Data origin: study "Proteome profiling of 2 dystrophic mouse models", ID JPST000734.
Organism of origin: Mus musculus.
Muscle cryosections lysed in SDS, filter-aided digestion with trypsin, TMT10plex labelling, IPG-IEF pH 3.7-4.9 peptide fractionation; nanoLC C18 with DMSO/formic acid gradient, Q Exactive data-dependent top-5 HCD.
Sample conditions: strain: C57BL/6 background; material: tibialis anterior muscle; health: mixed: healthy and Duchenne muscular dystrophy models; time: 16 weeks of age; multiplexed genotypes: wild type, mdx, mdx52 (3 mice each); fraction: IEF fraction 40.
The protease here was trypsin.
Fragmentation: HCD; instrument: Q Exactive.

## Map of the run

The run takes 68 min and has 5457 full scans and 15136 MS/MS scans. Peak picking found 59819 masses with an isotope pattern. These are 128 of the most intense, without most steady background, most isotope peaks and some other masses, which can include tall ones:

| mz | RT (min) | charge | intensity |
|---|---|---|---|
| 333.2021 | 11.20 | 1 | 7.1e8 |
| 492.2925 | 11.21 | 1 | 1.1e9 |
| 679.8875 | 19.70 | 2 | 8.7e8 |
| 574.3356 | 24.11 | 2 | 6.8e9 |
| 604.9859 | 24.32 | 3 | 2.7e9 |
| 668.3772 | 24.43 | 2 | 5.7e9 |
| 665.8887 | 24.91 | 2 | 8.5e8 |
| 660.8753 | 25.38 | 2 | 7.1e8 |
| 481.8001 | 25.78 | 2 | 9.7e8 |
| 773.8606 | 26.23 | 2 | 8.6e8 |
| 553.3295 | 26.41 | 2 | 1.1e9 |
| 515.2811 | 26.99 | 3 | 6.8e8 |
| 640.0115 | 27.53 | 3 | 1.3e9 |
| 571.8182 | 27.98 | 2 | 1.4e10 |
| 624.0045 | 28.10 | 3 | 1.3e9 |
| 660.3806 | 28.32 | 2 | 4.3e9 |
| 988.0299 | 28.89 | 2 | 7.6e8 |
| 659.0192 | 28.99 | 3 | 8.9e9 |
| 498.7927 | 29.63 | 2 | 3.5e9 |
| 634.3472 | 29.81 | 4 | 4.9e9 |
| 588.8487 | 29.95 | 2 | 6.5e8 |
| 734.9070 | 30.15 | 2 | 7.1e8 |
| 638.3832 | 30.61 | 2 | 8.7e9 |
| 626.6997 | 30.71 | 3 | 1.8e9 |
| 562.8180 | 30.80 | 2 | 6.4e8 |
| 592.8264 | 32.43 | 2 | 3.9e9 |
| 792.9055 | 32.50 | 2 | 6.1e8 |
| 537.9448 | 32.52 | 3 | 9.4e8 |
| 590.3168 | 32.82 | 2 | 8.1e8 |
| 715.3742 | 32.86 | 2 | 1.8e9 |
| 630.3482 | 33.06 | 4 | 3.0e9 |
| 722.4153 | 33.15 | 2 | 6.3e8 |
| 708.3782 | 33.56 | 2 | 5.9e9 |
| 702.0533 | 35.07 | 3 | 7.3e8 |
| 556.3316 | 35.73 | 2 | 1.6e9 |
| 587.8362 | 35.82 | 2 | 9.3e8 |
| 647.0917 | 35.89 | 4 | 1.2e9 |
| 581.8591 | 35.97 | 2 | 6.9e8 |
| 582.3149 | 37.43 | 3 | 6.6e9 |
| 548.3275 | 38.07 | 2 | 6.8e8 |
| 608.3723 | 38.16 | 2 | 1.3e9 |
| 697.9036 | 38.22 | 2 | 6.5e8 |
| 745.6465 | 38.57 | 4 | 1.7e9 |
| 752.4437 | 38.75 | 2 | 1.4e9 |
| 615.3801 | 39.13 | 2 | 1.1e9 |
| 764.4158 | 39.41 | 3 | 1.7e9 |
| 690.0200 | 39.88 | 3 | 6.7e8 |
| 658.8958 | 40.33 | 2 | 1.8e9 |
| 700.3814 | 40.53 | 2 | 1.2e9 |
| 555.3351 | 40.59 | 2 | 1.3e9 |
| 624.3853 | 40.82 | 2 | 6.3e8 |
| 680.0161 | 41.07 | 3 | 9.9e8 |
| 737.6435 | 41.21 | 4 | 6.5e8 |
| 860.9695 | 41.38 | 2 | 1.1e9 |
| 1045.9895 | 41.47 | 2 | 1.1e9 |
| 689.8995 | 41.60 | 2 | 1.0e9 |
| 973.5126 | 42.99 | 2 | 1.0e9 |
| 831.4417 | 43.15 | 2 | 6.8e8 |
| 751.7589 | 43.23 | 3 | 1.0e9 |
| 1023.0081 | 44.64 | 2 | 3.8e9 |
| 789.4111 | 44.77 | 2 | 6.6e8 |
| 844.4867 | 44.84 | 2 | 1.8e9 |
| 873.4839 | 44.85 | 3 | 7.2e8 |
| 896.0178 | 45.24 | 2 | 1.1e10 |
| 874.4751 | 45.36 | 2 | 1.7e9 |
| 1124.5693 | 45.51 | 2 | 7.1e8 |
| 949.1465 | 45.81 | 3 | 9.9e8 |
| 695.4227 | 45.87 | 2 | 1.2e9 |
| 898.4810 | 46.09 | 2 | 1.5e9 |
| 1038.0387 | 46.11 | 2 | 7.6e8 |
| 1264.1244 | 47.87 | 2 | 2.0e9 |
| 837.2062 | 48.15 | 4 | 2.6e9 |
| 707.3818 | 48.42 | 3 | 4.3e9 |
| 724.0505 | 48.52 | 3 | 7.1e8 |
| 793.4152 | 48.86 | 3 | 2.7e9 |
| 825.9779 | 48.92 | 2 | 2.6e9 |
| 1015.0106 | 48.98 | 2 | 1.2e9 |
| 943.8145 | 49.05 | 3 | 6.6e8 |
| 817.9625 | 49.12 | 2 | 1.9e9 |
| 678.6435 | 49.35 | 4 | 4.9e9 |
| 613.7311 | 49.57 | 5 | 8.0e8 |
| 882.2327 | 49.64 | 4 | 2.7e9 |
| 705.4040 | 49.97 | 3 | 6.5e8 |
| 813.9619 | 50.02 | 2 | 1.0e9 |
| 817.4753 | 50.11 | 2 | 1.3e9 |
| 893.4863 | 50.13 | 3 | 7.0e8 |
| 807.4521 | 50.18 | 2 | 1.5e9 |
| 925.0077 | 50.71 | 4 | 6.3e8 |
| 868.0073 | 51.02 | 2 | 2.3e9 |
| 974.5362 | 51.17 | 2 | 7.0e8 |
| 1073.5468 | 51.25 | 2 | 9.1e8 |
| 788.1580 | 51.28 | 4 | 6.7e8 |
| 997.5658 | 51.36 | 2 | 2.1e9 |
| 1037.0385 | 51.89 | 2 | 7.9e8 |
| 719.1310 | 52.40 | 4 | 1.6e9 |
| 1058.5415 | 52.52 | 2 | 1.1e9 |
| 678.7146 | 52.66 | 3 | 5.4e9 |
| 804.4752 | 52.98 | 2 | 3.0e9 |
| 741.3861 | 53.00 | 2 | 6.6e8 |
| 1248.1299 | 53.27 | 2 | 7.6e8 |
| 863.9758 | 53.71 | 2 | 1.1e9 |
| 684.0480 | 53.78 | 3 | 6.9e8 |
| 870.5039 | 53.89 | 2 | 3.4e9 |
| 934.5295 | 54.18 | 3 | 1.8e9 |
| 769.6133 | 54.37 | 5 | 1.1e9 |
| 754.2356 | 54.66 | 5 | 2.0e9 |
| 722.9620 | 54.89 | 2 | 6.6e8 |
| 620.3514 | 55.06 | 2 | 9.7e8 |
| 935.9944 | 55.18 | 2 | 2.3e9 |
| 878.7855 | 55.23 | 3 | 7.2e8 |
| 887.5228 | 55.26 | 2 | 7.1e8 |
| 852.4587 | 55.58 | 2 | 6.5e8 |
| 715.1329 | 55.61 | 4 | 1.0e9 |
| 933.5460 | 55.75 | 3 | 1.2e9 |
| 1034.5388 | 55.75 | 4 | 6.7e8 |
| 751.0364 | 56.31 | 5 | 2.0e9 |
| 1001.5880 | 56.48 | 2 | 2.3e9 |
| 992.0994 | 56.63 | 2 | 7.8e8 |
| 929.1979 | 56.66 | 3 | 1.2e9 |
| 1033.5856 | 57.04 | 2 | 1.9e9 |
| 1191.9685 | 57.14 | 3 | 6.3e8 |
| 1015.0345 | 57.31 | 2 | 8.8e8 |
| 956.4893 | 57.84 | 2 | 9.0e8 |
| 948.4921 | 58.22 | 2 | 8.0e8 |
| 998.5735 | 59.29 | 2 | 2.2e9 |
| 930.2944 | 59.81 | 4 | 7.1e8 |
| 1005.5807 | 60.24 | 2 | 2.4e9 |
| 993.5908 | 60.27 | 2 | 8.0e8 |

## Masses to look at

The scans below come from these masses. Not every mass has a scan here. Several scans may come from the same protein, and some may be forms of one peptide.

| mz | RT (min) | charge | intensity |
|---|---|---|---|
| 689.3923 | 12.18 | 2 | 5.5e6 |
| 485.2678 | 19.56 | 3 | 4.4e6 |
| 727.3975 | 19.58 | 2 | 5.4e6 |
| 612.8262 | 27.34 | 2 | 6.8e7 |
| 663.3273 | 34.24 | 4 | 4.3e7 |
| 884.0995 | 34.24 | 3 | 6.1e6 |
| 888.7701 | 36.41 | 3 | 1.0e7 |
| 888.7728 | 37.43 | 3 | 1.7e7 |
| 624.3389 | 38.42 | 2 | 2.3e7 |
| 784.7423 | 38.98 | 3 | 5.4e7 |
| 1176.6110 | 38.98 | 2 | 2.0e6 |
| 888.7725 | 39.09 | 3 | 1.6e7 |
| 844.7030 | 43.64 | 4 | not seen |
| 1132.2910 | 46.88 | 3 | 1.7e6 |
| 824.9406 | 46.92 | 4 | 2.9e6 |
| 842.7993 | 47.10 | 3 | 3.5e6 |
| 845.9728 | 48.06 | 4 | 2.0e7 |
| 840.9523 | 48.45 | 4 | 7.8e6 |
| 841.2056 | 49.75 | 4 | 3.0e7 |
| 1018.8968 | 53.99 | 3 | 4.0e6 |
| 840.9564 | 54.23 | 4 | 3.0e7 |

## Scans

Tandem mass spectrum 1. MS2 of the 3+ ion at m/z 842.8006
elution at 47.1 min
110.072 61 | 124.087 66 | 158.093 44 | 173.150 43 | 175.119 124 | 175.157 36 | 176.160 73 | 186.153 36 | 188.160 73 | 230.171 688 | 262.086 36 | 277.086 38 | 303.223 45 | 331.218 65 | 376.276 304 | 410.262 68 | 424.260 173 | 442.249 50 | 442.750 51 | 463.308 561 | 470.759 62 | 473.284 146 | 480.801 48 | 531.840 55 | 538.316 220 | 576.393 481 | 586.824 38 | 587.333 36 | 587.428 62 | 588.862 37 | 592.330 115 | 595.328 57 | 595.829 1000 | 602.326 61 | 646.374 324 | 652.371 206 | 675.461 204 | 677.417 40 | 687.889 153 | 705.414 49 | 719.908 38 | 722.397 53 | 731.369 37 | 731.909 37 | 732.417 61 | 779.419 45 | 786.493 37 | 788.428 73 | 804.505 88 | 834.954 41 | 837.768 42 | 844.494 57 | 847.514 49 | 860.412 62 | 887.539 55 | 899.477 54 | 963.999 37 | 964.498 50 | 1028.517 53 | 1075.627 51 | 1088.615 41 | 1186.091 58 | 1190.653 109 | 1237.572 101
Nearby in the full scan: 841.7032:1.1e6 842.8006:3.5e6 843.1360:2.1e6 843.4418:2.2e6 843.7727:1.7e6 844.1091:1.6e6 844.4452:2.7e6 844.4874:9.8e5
Interpretation: [+229.1629]-K[+229.1629]MEIDDLASNM[+15.9949]EVISK[+229.1629]
Est. probability: 0.99
Labelled peaks:
- 230.171: cleaved tag
- 262.086: int(NM[+15.9949])
- 277.086: int(M[+15.9949]E)
- 376.276: y1
- 424.260: b3++
- 463.308: y2
- 480.801: b4++
- 538.316: b5++
- 576.393: y3
- 586.824: b6-H2O++
- 587.428: b1
- 595.829: b6++
- 652.371: b7++
- 675.461: y4
- 687.889: b8++
- 722.397: b9-H2O++
- 779.419: b10-H2O++
- 786.493: y5-H2O
- 788.428: b10++
- 804.505: y5
- 847.514: b3
- 887.539: y6-CH4SO
- 1075.627: b5
- 1088.615: y8-CH4SO
- 1190.653: b6

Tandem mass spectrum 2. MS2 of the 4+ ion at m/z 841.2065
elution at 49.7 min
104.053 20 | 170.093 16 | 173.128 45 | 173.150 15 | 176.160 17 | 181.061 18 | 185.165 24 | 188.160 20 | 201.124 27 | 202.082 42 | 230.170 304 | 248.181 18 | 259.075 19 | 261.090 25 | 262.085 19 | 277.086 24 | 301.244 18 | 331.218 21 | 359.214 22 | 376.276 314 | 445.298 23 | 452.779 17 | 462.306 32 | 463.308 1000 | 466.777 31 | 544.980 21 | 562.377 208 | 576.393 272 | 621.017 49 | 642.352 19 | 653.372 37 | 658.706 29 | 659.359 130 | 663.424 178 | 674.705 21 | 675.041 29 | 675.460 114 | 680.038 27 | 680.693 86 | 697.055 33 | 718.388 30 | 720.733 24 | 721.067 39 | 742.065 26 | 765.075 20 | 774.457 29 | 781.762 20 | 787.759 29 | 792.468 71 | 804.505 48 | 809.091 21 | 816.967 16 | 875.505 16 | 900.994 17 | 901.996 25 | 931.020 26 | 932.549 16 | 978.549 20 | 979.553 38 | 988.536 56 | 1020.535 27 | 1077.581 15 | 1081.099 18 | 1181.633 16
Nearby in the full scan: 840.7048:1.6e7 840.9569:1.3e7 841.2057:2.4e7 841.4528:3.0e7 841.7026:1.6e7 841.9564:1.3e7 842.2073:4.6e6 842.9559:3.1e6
Interpretation: [+229.1629]-EK[+229.1629]SEM[+15.9949]K[+229.1629]MEIDDLASNMEVISK[+229.1629] isolated at M+2
Est. probability: 0.50
Other candidates: [+229.1629]-EK[+229.1629]SEMK[+229.1629]M[+15.9949]EIDDLASNMEVISK[+229.1629] isolated at M+2 0.45
Labelled peaks, assuming the first:
- 104.053: M immonium
- 173.128: int(IS-CO)
- 201.124: int(IS)
- 202.082: int(SN)
- 230.170: cleaved tag
- 259.075: int(EM[+15.9949]-H2O)
- 261.090: int(ME)
- 277.086: int(EM[+15.9949])
- 331.218: a1
- 359.214: b1
- 376.276: y1
- 445.298: y2-H2O
- 463.308: y2
- 466.777: b4++
- 576.393: y3
- 642.352: b10+++
- 675.460: y4
- 680.693: b11+++
- 718.388: y11++
- 742.065: b13+++
- 804.505: y5
- 809.091: b15+++
- 932.549: b4
- 1020.535: b11++

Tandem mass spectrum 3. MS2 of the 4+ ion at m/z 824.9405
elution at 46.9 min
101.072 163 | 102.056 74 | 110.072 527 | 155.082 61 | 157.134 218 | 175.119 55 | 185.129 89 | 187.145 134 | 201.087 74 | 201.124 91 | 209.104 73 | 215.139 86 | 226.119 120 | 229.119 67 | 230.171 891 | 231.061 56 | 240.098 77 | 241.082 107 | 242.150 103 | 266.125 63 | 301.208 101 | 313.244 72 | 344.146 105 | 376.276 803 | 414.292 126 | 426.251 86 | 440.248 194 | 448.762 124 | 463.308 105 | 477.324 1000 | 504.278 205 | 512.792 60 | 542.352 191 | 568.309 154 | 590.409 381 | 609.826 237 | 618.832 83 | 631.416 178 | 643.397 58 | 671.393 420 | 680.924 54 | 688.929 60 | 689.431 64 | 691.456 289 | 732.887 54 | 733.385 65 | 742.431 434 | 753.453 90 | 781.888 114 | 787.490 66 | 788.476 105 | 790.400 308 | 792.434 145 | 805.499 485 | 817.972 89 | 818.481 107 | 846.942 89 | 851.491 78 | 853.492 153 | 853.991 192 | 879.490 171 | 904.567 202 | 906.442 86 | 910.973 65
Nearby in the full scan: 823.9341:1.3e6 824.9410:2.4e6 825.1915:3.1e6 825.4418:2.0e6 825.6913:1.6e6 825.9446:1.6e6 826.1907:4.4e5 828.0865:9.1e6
Interpretation: ALQEAHQQTLDDLQAEEDK[+229.1629]VNTLTK[+229.1629]
Est. probability: 0.99
Labelled peaks:
- 101.072: Q immonium
- 102.056: E immonium
- 110.072: H immonium
- 157.134: a2
- 185.129: b2
- 187.145: int(TL-CO)
- 201.087: int(EA)
- 201.124: int(LD-CO)
- 209.104: int(AH)
- 215.139: int(TL)
- 229.119: int(LD)
- 230.171: cleaved tag
- 231.061: int(DD)
- 242.150: int(LQ)
- 266.125: int(HQ)
- 344.146: int(LDD)
- 376.276: y1
- 477.324: y2
- 590.409: y3
- 631.416: y7++
- 688.929: y8++
- 689.431: y8++ M+1
- 691.456: y4
- 753.453: y9++
- 787.490: y5-H2O
- 788.476: y5-NH3
- 805.499: y5
- 817.972: y10++
- 818.481: y10++ M+1
- 853.492: y11++
- 853.991: y11++ M+1
- 904.567: y6
- 906.442: b8

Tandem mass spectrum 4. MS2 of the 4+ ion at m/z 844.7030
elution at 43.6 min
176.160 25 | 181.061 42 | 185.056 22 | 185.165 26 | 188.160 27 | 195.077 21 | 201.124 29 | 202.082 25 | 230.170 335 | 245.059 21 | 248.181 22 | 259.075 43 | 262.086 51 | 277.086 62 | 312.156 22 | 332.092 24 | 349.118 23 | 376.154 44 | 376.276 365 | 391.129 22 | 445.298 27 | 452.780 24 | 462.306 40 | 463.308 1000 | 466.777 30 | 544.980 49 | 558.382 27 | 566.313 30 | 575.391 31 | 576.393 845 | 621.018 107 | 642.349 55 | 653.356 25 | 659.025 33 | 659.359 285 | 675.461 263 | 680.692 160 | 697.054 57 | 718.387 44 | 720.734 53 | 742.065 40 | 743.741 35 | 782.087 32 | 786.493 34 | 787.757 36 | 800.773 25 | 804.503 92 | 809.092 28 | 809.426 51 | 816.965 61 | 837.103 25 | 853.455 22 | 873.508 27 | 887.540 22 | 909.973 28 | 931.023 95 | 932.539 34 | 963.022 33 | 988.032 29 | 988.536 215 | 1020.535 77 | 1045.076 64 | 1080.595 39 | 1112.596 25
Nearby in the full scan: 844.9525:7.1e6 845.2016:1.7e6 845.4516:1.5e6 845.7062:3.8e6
Relative to scan 1, this peptide measures about 849.40 Da heavier. Recurring here: scan 1's y1, y2, y3, y4 and y5. Moved by the same mass, divided by the ion's charge: that scan's b5++ to 963.022 (b10++ here), b6++ to 1020.535 (b11++ here), b8++ to 1112.596 (b13++ here).
Interpretation: [+229.1629]-EK[+229.1629]SEM[+15.9949]K[+229.1629]MEIDDLASNM[+15.9949]EVISK[+229.1629]
Est. probability: 0.50
Other candidates: [+229.1629]-EK[+229.1629]SEMK[+229.1629]M[+15.9949]EIDDLASNM[+15.9949]EVISK[+229.1629] 0.45
Labelled peaks, assuming the first:
- 201.124: int(IS)
- 202.082: int(SN)
- 230.170: cleaved tag
- 259.075: int(EM[+15.9949]-H2O)
- 262.086: int(NM[+15.9949])
- 277.086: int(EM[+15.9949])
- 349.118: int(SNM[+15.9949])
- 376.154: int(M[+15.9949]EV)
- 376.276: y1
- 391.129: int(NM[+15.9949]E)
- 445.298: y2-H2O
- 463.308: y2
- 466.777: b4++
- 558.382: y3-H2O
- 566.313: b8+++
- 576.393: y3
- 642.349: b10+++
- 675.461: y4
- 680.692: b11+++
- 718.387: b12+++
- 742.065: b13+++
- 786.493: y5-H2O
- 804.503: y5
- 809.092: b15+++
- 809.426: b15+++ M+1
- 887.540: y6-CH4SO
- 932.539: b4
- 963.022: b10++
- 1020.535: b11++
- 1112.596: b13++

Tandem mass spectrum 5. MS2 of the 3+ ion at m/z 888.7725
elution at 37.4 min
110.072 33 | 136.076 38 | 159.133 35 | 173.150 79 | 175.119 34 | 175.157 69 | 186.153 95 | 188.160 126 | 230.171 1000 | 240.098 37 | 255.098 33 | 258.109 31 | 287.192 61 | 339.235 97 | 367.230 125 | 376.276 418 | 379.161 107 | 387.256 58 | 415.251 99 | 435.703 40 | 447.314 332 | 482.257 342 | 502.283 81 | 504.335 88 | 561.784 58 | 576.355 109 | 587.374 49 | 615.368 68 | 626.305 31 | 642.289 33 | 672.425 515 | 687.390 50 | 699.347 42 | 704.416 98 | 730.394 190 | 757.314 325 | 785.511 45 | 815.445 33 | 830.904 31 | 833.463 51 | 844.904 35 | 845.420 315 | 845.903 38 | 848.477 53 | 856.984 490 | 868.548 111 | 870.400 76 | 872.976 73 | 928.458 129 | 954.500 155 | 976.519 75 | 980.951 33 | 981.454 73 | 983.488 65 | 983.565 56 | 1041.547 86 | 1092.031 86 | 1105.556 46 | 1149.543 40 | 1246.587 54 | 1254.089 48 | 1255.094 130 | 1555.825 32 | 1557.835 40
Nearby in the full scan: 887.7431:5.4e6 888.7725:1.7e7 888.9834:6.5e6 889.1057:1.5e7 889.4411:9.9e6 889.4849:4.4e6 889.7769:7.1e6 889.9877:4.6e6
Interpretation: [+229.1629]-HDC[+57.0215]DLLREQYEE[+14.0157]EQEAK[+229.1629]
Est. probability: 0.90
Labelled peaks:
- 110.072: H immonium
- 136.076: Y immonium
- 230.171: cleaved tag
- 339.235: a1
- 367.230: b1
- 376.276: y1
- 379.161: b4++
- 435.703: b5++
- 447.314: y2
- 482.257: b2
- 561.784: b7-NH3++
- 576.355: y3
- 626.305: b8-NH3++
- 642.289: b3
- 687.390: y4-NH3
- 704.416: y4
- 757.314: b4
- 815.445: y5-H2O
- 833.463: y5
- 844.904: b11++
- 870.400: b5
- 954.500: y13++
- 976.519: y6
- 980.951: b13++
- 981.454: b13++ M+1
- 983.488: b6
- 1092.031: y15++
- 1105.556: y7
- 1149.543: y16++

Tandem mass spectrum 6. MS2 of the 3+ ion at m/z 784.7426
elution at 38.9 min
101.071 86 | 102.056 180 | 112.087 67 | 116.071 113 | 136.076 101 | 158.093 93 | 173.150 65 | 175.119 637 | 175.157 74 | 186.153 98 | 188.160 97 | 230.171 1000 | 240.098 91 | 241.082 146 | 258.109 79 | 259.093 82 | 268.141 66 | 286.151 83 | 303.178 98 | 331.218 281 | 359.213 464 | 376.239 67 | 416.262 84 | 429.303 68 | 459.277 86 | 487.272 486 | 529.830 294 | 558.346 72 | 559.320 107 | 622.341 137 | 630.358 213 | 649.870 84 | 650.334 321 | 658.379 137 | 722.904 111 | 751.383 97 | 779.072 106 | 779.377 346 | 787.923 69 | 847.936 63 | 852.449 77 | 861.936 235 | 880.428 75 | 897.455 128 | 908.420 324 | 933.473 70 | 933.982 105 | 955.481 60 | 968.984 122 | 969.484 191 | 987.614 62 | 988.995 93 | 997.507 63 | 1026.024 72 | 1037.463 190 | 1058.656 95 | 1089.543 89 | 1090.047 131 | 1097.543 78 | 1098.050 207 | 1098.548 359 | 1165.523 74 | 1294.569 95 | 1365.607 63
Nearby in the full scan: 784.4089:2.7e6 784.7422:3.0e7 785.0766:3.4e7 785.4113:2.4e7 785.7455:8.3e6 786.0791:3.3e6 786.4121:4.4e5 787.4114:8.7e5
Interpretation: [+229.1629]-EQYEEEQEAK[+229.1629]AE[+14.0157]LQR
Est. probability: 0.90
Labelled peaks:
- 101.071: Q immonium
- 102.056: E immonium
- 112.087: R-NH3 immonium
- 136.076: Y immonium
- 158.093: y1-NH3
- 175.119: y1
- 230.171: cleaved tag
- 240.098: int(EQ-H2O)
- 241.082: int(EE-H2O)
- 258.109: int(EQ)
- 259.093: int(EE)
- 286.151: y2-NH3
- 303.178: y2
- 331.218: a1
- 359.213: b1
- 416.262: y3
- 429.303: int(AK[+229.1629])
- 459.277: a2
- 487.272: b2
- 529.830: y7++
- 558.346: int(EAK[+229.1629])
- 559.320: y4
- 622.341: a3
- 630.358: y5
- 649.870: y9-NH3++
- 650.334: b3
- 658.379: y9++
- 722.904: y10++
- 751.383: a4
- 779.072: parent-NH3+++
- 779.377: b4
- 861.936: b10++
- 880.428: a5
- 897.455: b11++
- 908.420: b5
- 933.473: y13++
- 933.982: y13++ M+1
- 968.984: b12++
- 969.484: b12++ M+1
- 987.614: y6
- 988.995: y14-NH3++
- 997.507: y14++
- 1037.463: b6
- 1058.656: y7
- 1165.523: b7
- 1294.569: b8
- 1365.607: b9

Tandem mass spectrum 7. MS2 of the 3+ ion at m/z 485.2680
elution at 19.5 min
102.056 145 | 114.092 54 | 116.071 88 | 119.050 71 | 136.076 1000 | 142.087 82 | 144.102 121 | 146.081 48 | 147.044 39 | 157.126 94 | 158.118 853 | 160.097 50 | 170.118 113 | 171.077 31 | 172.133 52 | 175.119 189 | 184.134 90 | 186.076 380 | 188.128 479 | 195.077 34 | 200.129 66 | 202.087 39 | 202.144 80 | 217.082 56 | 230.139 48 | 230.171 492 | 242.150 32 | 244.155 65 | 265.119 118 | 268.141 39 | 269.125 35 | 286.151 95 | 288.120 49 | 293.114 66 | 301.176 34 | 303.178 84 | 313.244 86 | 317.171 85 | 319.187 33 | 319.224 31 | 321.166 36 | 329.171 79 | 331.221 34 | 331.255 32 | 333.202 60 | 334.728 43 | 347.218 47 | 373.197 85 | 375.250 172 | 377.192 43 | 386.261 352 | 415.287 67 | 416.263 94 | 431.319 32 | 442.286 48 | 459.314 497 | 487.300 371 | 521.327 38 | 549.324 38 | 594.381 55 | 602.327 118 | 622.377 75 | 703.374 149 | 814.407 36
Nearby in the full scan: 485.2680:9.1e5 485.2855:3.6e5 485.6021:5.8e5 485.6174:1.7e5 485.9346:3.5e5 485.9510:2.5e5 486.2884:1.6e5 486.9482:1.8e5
Interpretation: TK[+229.1629]YETDAIQR
Est. probability: 0.99
Labelled peaks:
- 102.056: E immonium
- 136.076: Y immonium
- 175.119: y1
- 230.171: cleaved tag
- 244.155: y4++
- 286.151: y2-NH3
- 288.120: int(TDA)
- 303.178: y2
- 416.263: y3
- 431.319: a2
- 442.286: b2-NH3
- 459.314: b2
- 487.300: y4
- 594.381: a3
- 602.327: y5
- 622.377: b3
- 703.374: y6
- 814.407: y7-H2O

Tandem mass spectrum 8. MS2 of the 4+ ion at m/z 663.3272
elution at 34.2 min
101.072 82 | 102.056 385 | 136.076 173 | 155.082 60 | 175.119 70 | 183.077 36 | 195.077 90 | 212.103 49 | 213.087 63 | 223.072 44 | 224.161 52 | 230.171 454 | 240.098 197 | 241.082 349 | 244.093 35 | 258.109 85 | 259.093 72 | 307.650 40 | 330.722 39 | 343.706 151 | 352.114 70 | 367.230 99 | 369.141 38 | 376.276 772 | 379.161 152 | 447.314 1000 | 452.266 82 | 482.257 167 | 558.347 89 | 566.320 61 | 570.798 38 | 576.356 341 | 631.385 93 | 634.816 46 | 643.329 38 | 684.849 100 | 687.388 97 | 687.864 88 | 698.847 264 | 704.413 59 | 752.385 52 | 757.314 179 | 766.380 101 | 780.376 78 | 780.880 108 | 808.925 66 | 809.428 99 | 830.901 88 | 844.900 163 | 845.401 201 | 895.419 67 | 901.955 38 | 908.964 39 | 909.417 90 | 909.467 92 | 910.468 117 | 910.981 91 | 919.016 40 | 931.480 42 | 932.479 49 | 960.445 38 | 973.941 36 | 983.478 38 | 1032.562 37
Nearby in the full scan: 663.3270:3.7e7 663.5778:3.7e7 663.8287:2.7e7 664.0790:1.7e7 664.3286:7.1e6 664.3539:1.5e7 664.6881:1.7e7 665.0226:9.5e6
Compared with scan 5, the neutral mass is about 14.02 Da lighter. Recurring here: scan 5's b4, b4++, b6, b11++, y1, y2, y3 and y4. Shifted by that mass, divided by the ion's charge: scan 5's b13++ to 973.941.
Interpretation: [+229.1629]-HDC[+57.0215]DLLREQYEEEQEAK[+229.1629]
Est. probability: 0.99
Labelled peaks:
- 101.072: Q immonium
- 102.056: E immonium
- 136.076: Y immonium
- 224.161: y2++
- 230.171: cleaved tag
- 240.098: int(EQ-H2O)
- 241.082: int(EE-H2O)
- 258.109: int(EQ)
- 259.093: int(EE)
- 343.706: y4-H2O++
- 367.230: b1
- 376.276: y1
- 379.161: b4++
- 447.314: y2
- 482.257: b2
- 558.347: y3-H2O
- 576.356: y3
- 634.816: b8++
- 687.388: y4-NH3
- 698.847: b9++
- 704.413: y4
- 757.314: b4
- 780.376: b10++
- 780.880: b10++ M+1
- 844.900: b11++
- 845.401: b11++ M+1
- 909.417: b12++
- 973.941: b13++
- 983.478: b6

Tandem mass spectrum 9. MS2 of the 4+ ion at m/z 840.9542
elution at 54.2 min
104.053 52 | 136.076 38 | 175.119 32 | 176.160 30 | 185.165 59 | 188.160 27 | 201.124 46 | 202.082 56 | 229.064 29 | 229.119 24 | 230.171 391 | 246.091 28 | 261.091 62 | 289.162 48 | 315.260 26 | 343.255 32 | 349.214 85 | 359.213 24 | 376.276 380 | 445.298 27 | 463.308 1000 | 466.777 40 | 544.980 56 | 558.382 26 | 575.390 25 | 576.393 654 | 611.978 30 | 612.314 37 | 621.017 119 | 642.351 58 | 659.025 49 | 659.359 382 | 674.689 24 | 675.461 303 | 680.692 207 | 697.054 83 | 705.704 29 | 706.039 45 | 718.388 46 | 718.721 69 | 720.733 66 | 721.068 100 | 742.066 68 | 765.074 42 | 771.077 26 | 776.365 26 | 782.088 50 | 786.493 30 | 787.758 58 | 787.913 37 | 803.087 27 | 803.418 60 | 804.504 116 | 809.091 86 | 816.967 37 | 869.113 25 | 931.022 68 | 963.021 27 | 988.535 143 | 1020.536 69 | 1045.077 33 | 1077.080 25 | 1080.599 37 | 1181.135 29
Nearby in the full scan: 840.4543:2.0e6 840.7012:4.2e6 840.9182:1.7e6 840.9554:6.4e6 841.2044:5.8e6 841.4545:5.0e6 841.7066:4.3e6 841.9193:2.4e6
Interpretation: [+229.1629]-EK[+229.1629]SEM[+15.9949]K[+229.1629]MEIDDLASNMEVISK[+229.1629] isolated at M+1
Est. probability: 0.50
Other candidates: [+229.1629]-EK[+229.1629]SEMK[+229.1629]M[+15.9949]EIDDLASNMEVISK[+229.1629] isolated at M+1 0.45
Labelled peaks, assuming the first:
- 104.053: M immonium
- 201.124: int(IS)
- 202.082: int(SN)
- 229.119: int(ID)
- 230.171: cleaved tag
- 246.091: int(NM)
- 261.091: int(ME)
- 359.213: b1
- 376.276: y1
- 445.298: y2-H2O
- 463.308: y2
- 466.777: b4++
- 558.382: y3-H2O
- 576.393: y3
- 642.351: b10+++
- 675.461: y4
- 680.692: b11+++
- 718.388: y11++
- 742.066: b13+++
- 771.077: b14+++
- 786.493: y5-H2O
- 804.504: y5
- 809.091: b15+++
- 963.021: b10++
- 1020.536: b11++
- 1077.080: b12++

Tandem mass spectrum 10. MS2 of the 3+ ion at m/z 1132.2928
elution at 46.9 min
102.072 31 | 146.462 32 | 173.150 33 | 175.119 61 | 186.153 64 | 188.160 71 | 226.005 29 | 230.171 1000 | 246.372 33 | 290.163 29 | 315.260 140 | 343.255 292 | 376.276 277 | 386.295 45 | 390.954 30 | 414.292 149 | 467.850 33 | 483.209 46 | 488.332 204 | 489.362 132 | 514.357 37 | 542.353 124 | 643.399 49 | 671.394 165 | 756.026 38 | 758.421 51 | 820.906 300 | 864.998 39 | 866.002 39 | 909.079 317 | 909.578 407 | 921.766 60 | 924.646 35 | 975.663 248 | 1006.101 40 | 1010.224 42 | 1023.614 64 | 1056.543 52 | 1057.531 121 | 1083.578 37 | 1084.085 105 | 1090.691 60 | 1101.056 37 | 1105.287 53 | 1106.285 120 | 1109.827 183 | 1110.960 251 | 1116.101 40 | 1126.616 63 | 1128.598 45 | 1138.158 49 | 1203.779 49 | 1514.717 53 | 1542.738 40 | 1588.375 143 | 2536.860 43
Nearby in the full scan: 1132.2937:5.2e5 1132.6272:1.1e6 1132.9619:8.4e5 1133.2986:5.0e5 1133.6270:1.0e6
Interpretation: [+229.1629]-LAQESTM[+15.9949]DVENDK[+229.1629]QQLDEK[+229.1629]LK[+229.1629]
Est. probability: 0.99
Labelled peaks:
- 230.171: cleaved tag
- 315.260: a1
- 343.255: b1
- 376.276: y1
- 386.295: a2
- 414.292: b2
- 488.332: y4++
- 489.362: y2
- 514.357: a3
- 542.353: b3
- 643.399: a4
- 671.394: b4
- 758.421: b5
- 909.079: y9++
- 909.578: y9++ M+1
- 975.663: y4
- 1023.614: y11++
- 1090.691: y5
- 1110.960: parent-CH4SO+++
- 1126.616: parent-NH3+++
- 1203.779: y6
- 1514.717: b12-CH4SO

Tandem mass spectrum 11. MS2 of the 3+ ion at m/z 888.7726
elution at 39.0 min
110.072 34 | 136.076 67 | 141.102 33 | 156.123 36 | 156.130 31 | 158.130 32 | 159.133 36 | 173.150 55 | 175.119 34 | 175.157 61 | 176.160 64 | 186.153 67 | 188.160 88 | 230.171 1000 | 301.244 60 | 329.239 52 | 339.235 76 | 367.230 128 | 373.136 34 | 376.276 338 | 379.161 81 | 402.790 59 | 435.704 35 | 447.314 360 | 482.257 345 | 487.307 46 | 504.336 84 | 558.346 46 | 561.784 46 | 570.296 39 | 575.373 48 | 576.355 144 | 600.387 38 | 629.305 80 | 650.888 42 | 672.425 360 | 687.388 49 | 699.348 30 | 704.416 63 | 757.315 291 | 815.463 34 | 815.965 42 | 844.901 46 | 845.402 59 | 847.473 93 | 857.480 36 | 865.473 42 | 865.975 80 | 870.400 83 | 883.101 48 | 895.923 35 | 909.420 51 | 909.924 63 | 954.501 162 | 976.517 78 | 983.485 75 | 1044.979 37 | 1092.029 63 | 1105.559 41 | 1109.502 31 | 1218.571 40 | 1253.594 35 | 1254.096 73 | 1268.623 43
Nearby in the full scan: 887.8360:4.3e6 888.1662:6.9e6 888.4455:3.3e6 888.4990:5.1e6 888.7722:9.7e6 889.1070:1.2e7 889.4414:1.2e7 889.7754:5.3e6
The same precursor as scan 5, but 2 min later. A modification may sit on another residue here, which would move the fragments between the two sites. Shared peaks include that scan's y1, y2, y3, y4, y6, y7, y13++ and y15++.
Interpretation: [+229.1629]-HDC[+57.0215]DLLREQYEEE[+14.0157]QEAK[+229.1629]
Est. probability: 0.90
Labelled peaks:
- 110.072: H immonium
- 136.076: Y immonium
- 230.171: cleaved tag
- 339.235: a1
- 367.230: b1
- 376.276: y1
- 379.161: b4++
- 435.704: b5++
- 447.314: y2
- 482.257: b2
- 558.346: y3-H2O
- 561.784: b7-NH3++
- 570.296: b7++
- 576.355: y3
- 687.388: y4-NH3
- 704.416: y4
- 757.315: b4
- 844.901: b11++
- 845.402: b11++ M+1
- 847.473: y5
- 870.400: b5
- 883.101: parent-NH3+++
- 909.420: b12++
- 909.924: b12++ M+1
- 954.501: y13++
- 976.517: y6
- 983.485: b6
- 1044.979: b14++
- 1092.029: y15++
- 1105.559: y7
- 1109.502: b15++
- 1268.623: b8

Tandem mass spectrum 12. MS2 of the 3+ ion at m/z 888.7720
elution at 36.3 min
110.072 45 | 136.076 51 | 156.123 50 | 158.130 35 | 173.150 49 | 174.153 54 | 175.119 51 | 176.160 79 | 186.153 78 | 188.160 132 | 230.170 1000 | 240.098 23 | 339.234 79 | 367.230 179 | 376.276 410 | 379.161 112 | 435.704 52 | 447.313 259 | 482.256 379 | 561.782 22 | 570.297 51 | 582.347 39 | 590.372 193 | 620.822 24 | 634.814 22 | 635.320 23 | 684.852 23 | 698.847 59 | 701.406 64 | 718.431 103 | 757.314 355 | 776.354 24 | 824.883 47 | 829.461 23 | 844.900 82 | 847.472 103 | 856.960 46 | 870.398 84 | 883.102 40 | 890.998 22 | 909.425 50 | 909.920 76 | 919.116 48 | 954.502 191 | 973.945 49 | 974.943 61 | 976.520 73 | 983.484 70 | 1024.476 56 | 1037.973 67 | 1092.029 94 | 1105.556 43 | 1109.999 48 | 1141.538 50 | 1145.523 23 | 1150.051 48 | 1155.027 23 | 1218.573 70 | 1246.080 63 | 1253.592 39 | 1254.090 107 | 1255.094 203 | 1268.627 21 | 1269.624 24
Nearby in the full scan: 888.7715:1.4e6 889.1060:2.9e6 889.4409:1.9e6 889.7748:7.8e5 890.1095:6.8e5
The same precursor as scan 5. A modification may sit on another residue here, which would move the fragments between the two sites. Shared peaks include that scan's b6, b11++, y1, y2, y6, y7, y13++ and y15++.
Interpretation: [+229.1629]-HDC[+57.0215]DLLREQYEEEQE[+14.0157]AK[+229.1629]
Est. probability: 0.90
Labelled peaks:
- 110.072: H immonium
- 136.076: Y immonium
- 230.170: cleaved tag
- 339.234: a1
- 367.230: b1
- 376.276: y1
- 379.161: b4++
- 435.704: b5++
- 447.313: y2
- 482.256: b2
- 561.782: b7-NH3++
- 570.297: b7++
- 590.372: y3
- 634.814: b8++
- 635.320: b8++ M+1
- 698.847: b9++
- 701.406: y4-NH3
- 718.431: y4
- 757.314: b4
- 829.461: y5-H2O
- 844.900: b11++
- 847.472: y5
- 870.398: b5
- 883.102: parent-NH3+++
- 909.425: b12++
- 909.920: b12++ M+1
- 954.502: y13++
- 973.945: b13++
- 976.520: y6
- 983.484: b6
- 1037.973: b14++
- 1092.029: y15++
- 1105.556: y7
- 1268.627: b8
- 1269.624: b8 M+1

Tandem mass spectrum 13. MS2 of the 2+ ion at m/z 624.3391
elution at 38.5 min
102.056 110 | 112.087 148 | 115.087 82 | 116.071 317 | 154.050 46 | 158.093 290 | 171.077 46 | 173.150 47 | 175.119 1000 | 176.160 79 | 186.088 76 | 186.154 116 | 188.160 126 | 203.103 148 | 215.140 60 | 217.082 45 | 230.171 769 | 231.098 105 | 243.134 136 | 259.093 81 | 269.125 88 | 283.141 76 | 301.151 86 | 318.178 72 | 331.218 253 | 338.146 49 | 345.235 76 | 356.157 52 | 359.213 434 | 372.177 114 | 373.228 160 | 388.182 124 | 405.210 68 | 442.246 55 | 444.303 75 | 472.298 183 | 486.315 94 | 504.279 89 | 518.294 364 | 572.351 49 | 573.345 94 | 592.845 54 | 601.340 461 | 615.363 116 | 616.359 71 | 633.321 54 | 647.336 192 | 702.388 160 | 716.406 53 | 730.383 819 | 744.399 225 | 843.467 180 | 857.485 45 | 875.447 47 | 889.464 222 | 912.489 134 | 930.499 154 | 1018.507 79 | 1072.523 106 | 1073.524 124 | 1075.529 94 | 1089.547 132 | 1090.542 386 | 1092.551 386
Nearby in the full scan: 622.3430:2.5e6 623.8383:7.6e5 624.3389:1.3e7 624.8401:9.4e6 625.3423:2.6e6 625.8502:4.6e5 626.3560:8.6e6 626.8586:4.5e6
Interpretation: [+229.1629]-ELEEISE[+14.0157]R
Est. probability: 0.45
Other candidates: [+229.1629]-ELEELSE[+14.0157]R 0.45
Labelled peaks, assuming the first:
- 102.056: E immonium
- 112.087: R-NH3 immonium
- 158.093: y1-NH3
- 175.119: y1
- 203.103: int(SE[+14.0157]-CO)
- 215.140: int(LE-CO)
- 230.171: cleaved tag
- 231.098: int(SE[+14.0157])
- 243.134: int(LE)
- 259.093: int(EE)
- 301.151: y2-NH3
- 318.178: y2
- 331.218: a1
- 359.213: b1
- 372.177: int(LEE)
- 388.182: y3-NH3
- 405.210: y3
- 444.303: a2
- 472.298: b2
- 518.294: y4
- 573.345: a3
- 601.340: b3
- 647.336: y5
- 702.388: a4
- 730.383: b4
- 843.467: b5
- 889.464: y7
- 912.489: b6-H2O
- 930.499: b6

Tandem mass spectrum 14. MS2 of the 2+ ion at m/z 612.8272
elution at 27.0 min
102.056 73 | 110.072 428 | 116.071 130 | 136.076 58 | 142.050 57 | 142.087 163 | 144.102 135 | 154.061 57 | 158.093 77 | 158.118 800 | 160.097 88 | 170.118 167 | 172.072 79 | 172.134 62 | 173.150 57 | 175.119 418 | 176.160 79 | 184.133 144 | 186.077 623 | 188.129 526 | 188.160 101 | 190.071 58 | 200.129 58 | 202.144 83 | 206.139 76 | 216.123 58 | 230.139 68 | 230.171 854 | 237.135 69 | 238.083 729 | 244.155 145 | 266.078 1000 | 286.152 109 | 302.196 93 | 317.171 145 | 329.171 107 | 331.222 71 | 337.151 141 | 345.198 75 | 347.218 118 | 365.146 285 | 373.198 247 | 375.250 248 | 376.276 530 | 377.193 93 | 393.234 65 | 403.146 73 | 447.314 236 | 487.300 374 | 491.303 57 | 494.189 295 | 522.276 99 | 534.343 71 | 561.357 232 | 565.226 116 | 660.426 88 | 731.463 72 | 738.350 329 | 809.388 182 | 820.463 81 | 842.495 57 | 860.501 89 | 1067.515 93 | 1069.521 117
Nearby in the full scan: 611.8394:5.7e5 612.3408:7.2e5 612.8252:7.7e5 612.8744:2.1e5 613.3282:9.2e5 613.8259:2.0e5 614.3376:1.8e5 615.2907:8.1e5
Against scan 7, this peptide measures about 229.14 Da lighter. Recurring here: scan 7's y1, y4 and y4++. Moved by the same mass: scan 7's b3 to 393.234 (b1 here).
Interpretation: [+229.1629]-YETDAIQR
Est. probability: 0.90
Labelled peaks:
- 102.056: E immonium
- 136.076: Y immonium
- 158.093: y1-NH3
- 175.119: y1
- 230.171: cleaved tag
- 244.155: y4++
- 286.152: y2-NH3
- 393.234: b1
- 487.300: y4
- 522.276: b2
- 738.350: b4
- 809.388: b5

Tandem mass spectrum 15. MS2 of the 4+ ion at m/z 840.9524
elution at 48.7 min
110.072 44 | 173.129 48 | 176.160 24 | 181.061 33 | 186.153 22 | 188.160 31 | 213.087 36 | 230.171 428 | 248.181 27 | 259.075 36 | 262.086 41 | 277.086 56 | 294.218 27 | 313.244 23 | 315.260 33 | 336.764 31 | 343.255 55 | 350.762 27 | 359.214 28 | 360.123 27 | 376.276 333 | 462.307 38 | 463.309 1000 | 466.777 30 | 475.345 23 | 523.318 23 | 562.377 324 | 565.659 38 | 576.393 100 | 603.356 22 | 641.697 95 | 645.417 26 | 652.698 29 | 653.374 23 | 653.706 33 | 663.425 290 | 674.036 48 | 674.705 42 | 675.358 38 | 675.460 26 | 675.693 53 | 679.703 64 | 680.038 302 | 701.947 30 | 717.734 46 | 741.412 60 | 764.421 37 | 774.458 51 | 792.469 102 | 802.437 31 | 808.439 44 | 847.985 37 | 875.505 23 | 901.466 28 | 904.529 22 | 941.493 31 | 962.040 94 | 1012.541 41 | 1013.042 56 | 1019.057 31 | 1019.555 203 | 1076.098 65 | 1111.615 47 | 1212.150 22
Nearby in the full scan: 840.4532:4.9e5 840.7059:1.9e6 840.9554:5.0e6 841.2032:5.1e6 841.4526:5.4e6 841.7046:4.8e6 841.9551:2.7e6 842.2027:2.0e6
Compared with scan 1, this peptide measures about 834.40 Da heavier. Shared peaks include scan 1's y1, y2, y3 and y4.
Interpretation: [+229.1629]-EK[+229.1629]SEMK[+229.1629]MEIDDLASN[+0.9840]M[+15.9949]EVISK[+229.1629]
Est. probability: 0.55
Other candidates: [+229.1629]-EK[+229.1629]SEMK[+229.1629]MEIDDLASNM[+15.9949]EVISK[+229.1629] isolated at M+1 0.25
Labelled peaks, assuming the first:
- 230.171: cleaved tag
- 359.214: b1
- 376.276: y1
- 463.309: y2
- 466.777: b4++
- 576.393: y3
- 675.358: b11+++
- 675.460: y4
- 675.693: b11+++ M+1
- 1012.541: b11++
- 1013.042: b11++ M+1

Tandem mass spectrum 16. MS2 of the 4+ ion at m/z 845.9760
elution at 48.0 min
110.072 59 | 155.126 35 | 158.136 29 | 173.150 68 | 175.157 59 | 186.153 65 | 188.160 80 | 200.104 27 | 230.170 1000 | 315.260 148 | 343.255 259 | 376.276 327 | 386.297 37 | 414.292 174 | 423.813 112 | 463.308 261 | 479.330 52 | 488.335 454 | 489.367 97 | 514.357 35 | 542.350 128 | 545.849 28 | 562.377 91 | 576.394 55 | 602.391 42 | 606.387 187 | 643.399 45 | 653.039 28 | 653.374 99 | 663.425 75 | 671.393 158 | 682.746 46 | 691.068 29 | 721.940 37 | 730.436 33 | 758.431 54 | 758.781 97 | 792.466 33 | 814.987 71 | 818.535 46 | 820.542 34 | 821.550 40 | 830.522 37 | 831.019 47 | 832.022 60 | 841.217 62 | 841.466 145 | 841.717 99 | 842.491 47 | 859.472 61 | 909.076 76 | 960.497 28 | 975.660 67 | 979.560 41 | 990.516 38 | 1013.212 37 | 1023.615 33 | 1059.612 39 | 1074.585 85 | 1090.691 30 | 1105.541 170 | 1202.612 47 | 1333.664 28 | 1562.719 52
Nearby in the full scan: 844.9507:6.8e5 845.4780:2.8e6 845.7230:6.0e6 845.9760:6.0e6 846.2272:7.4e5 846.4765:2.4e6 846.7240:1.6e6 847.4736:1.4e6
Interpretation: [+229.1629]-LAQESTMDVENDK[+229.1629]QQLDEK[+229.1629]LK[+229.1629] isolated at M+2
Est. probability: 0.99
Labelled peaks:
- 200.104: int(AQ)
- 230.170: cleaved tag
- 315.260: a1
- 343.255: b1
- 376.276: y1
- 386.297: a2
- 414.292: b2
- 423.813: y3++
- 479.330: y4-H2O++
- 488.335: y4++
- 514.357: a3
- 542.350: b3
- 545.849: y5++
- 602.391: y6++
- 606.387: y9+++
- 643.399: a4
- 671.393: b4
- 682.746: y11+++
- 721.940: y8-NH3++
- 758.431: b5
- 758.781: y13+++
- 841.217: parent-NH3++++
- 841.466: b6-H2O
- 859.472: b6
- 909.076: y9++
- 960.497: b13++
- 975.660: y4
- 990.516: b7
- 1023.615: y11++
- 1090.691: y5
- 1105.541: b8
- 1202.612: b17++
- 1333.664: b10
- 1562.719: b12

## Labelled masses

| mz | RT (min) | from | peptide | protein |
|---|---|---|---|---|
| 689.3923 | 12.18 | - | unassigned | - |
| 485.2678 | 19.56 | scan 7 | TK[+229.1629]YETDAIQR | Myh1 (or a close relative) |
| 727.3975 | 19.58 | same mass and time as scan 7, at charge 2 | TK[+229.1629]YETDAIQR | Myh1 (or a close relative) |
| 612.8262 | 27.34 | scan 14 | [+229.1629]-YETDAIQR | Myh1 (or a close relative) |
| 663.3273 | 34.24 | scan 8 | [+229.1629]-HDC[+57.0215]DLLREQYEEEQEAK[+229.1629] | Myh1 (or a close relative) |
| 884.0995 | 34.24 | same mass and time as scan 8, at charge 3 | [+229.1629]-HDC[+57.0215]DLLREQYEEEQEAK[+229.1629] | Myh1 (or a close relative) |
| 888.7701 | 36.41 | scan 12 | [+229.1629]-HDC[+57.0215]DLLREQYEEEQE[+14.0157]AK[+229.1629] | Myh1 (or a close relative) |
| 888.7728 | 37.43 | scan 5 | [+229.1629]-HDC[+57.0215]DLLREQYEE[+14.0157]EQEAK[+229.1629] | Myh1 (or a close relative) |
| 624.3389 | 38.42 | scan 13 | [+229.1629]-ELEEISE[+14.0157]R (I or L uncertain) | Myh1 (or a close relative) |
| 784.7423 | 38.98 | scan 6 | [+229.1629]-EQYEEEQEAK[+229.1629]AE[+14.0157]LQR | Myh1 (or a close relative) |
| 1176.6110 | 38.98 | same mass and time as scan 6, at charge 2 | [+229.1629]-EQYEEEQEAK[+229.1629]AE[+14.0157]LQR | Myh1 (or a close relative) |
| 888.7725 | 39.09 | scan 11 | [+229.1629]-HDC[+57.0215]DLLREQYEEE[+14.0157]QEAK[+229.1629] | Myh1 (or a close relative) |
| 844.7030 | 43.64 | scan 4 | [+229.1629]-EK[+229.1629]SEM[+15.9949]K[+229.1629]MEIDDLASNM[+15.9949]EVISK[+229.1629] (site uncertain) | Myh1 |
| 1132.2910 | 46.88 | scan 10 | [+229.1629]-LAQESTM[+15.9949]DVENDK[+229.1629]QQLDEK[+229.1629]LK[+229.1629] | Myh1 |
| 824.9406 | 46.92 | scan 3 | ALQEAHQQTLDDLQAEEDK[+229.1629]VNTLTK[+229.1629] | Myh1 (or a close relative) |
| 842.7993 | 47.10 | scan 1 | [+229.1629]-K[+229.1629]MEIDDLASNM[+15.9949]EVISK[+229.1629] | Myh1 |
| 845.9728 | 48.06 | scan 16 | [+229.1629]-LAQESTMDVENDK[+229.1629]QQLDEK[+229.1629]LK[+229.1629] isolated at M+2 | Myh1 |
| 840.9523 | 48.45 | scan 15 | [+229.1629]-EK[+229.1629]SEMK[+229.1629]MEIDDLASN[+0.9840]M[+15.9949]EVISK[+229.1629] (uncertain) | Myh1, if the peptide is right |
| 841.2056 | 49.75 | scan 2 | [+229.1629]-EK[+229.1629]SEM[+15.9949]K[+229.1629]MEIDDLASNMEVISK[+229.1629] isolated at M+2 (site uncertain) | Myh1 |
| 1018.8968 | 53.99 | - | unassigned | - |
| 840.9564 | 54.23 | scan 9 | [+229.1629]-EK[+229.1629]SEM[+15.9949]K[+229.1629]MEIDDLASNMEVISK[+229.1629] isolated at M+1 (site uncertain) | Myh1 |

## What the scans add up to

- Scans 1, 2, 3, 4, 5, 6, 7, 8, 9, 10, 11, 12, 13, 14 and 16: 9 peptides of Myosin-1 (Myh1, Q5SX40). These scans cover residues 1005-1029, 1068-1088, 1149-1156, 1227-1247, 1345-1366 and 1380-1389 of its 1942 residues. 6 of the peptides could also come from a close relative. Scan 15 may belong here too.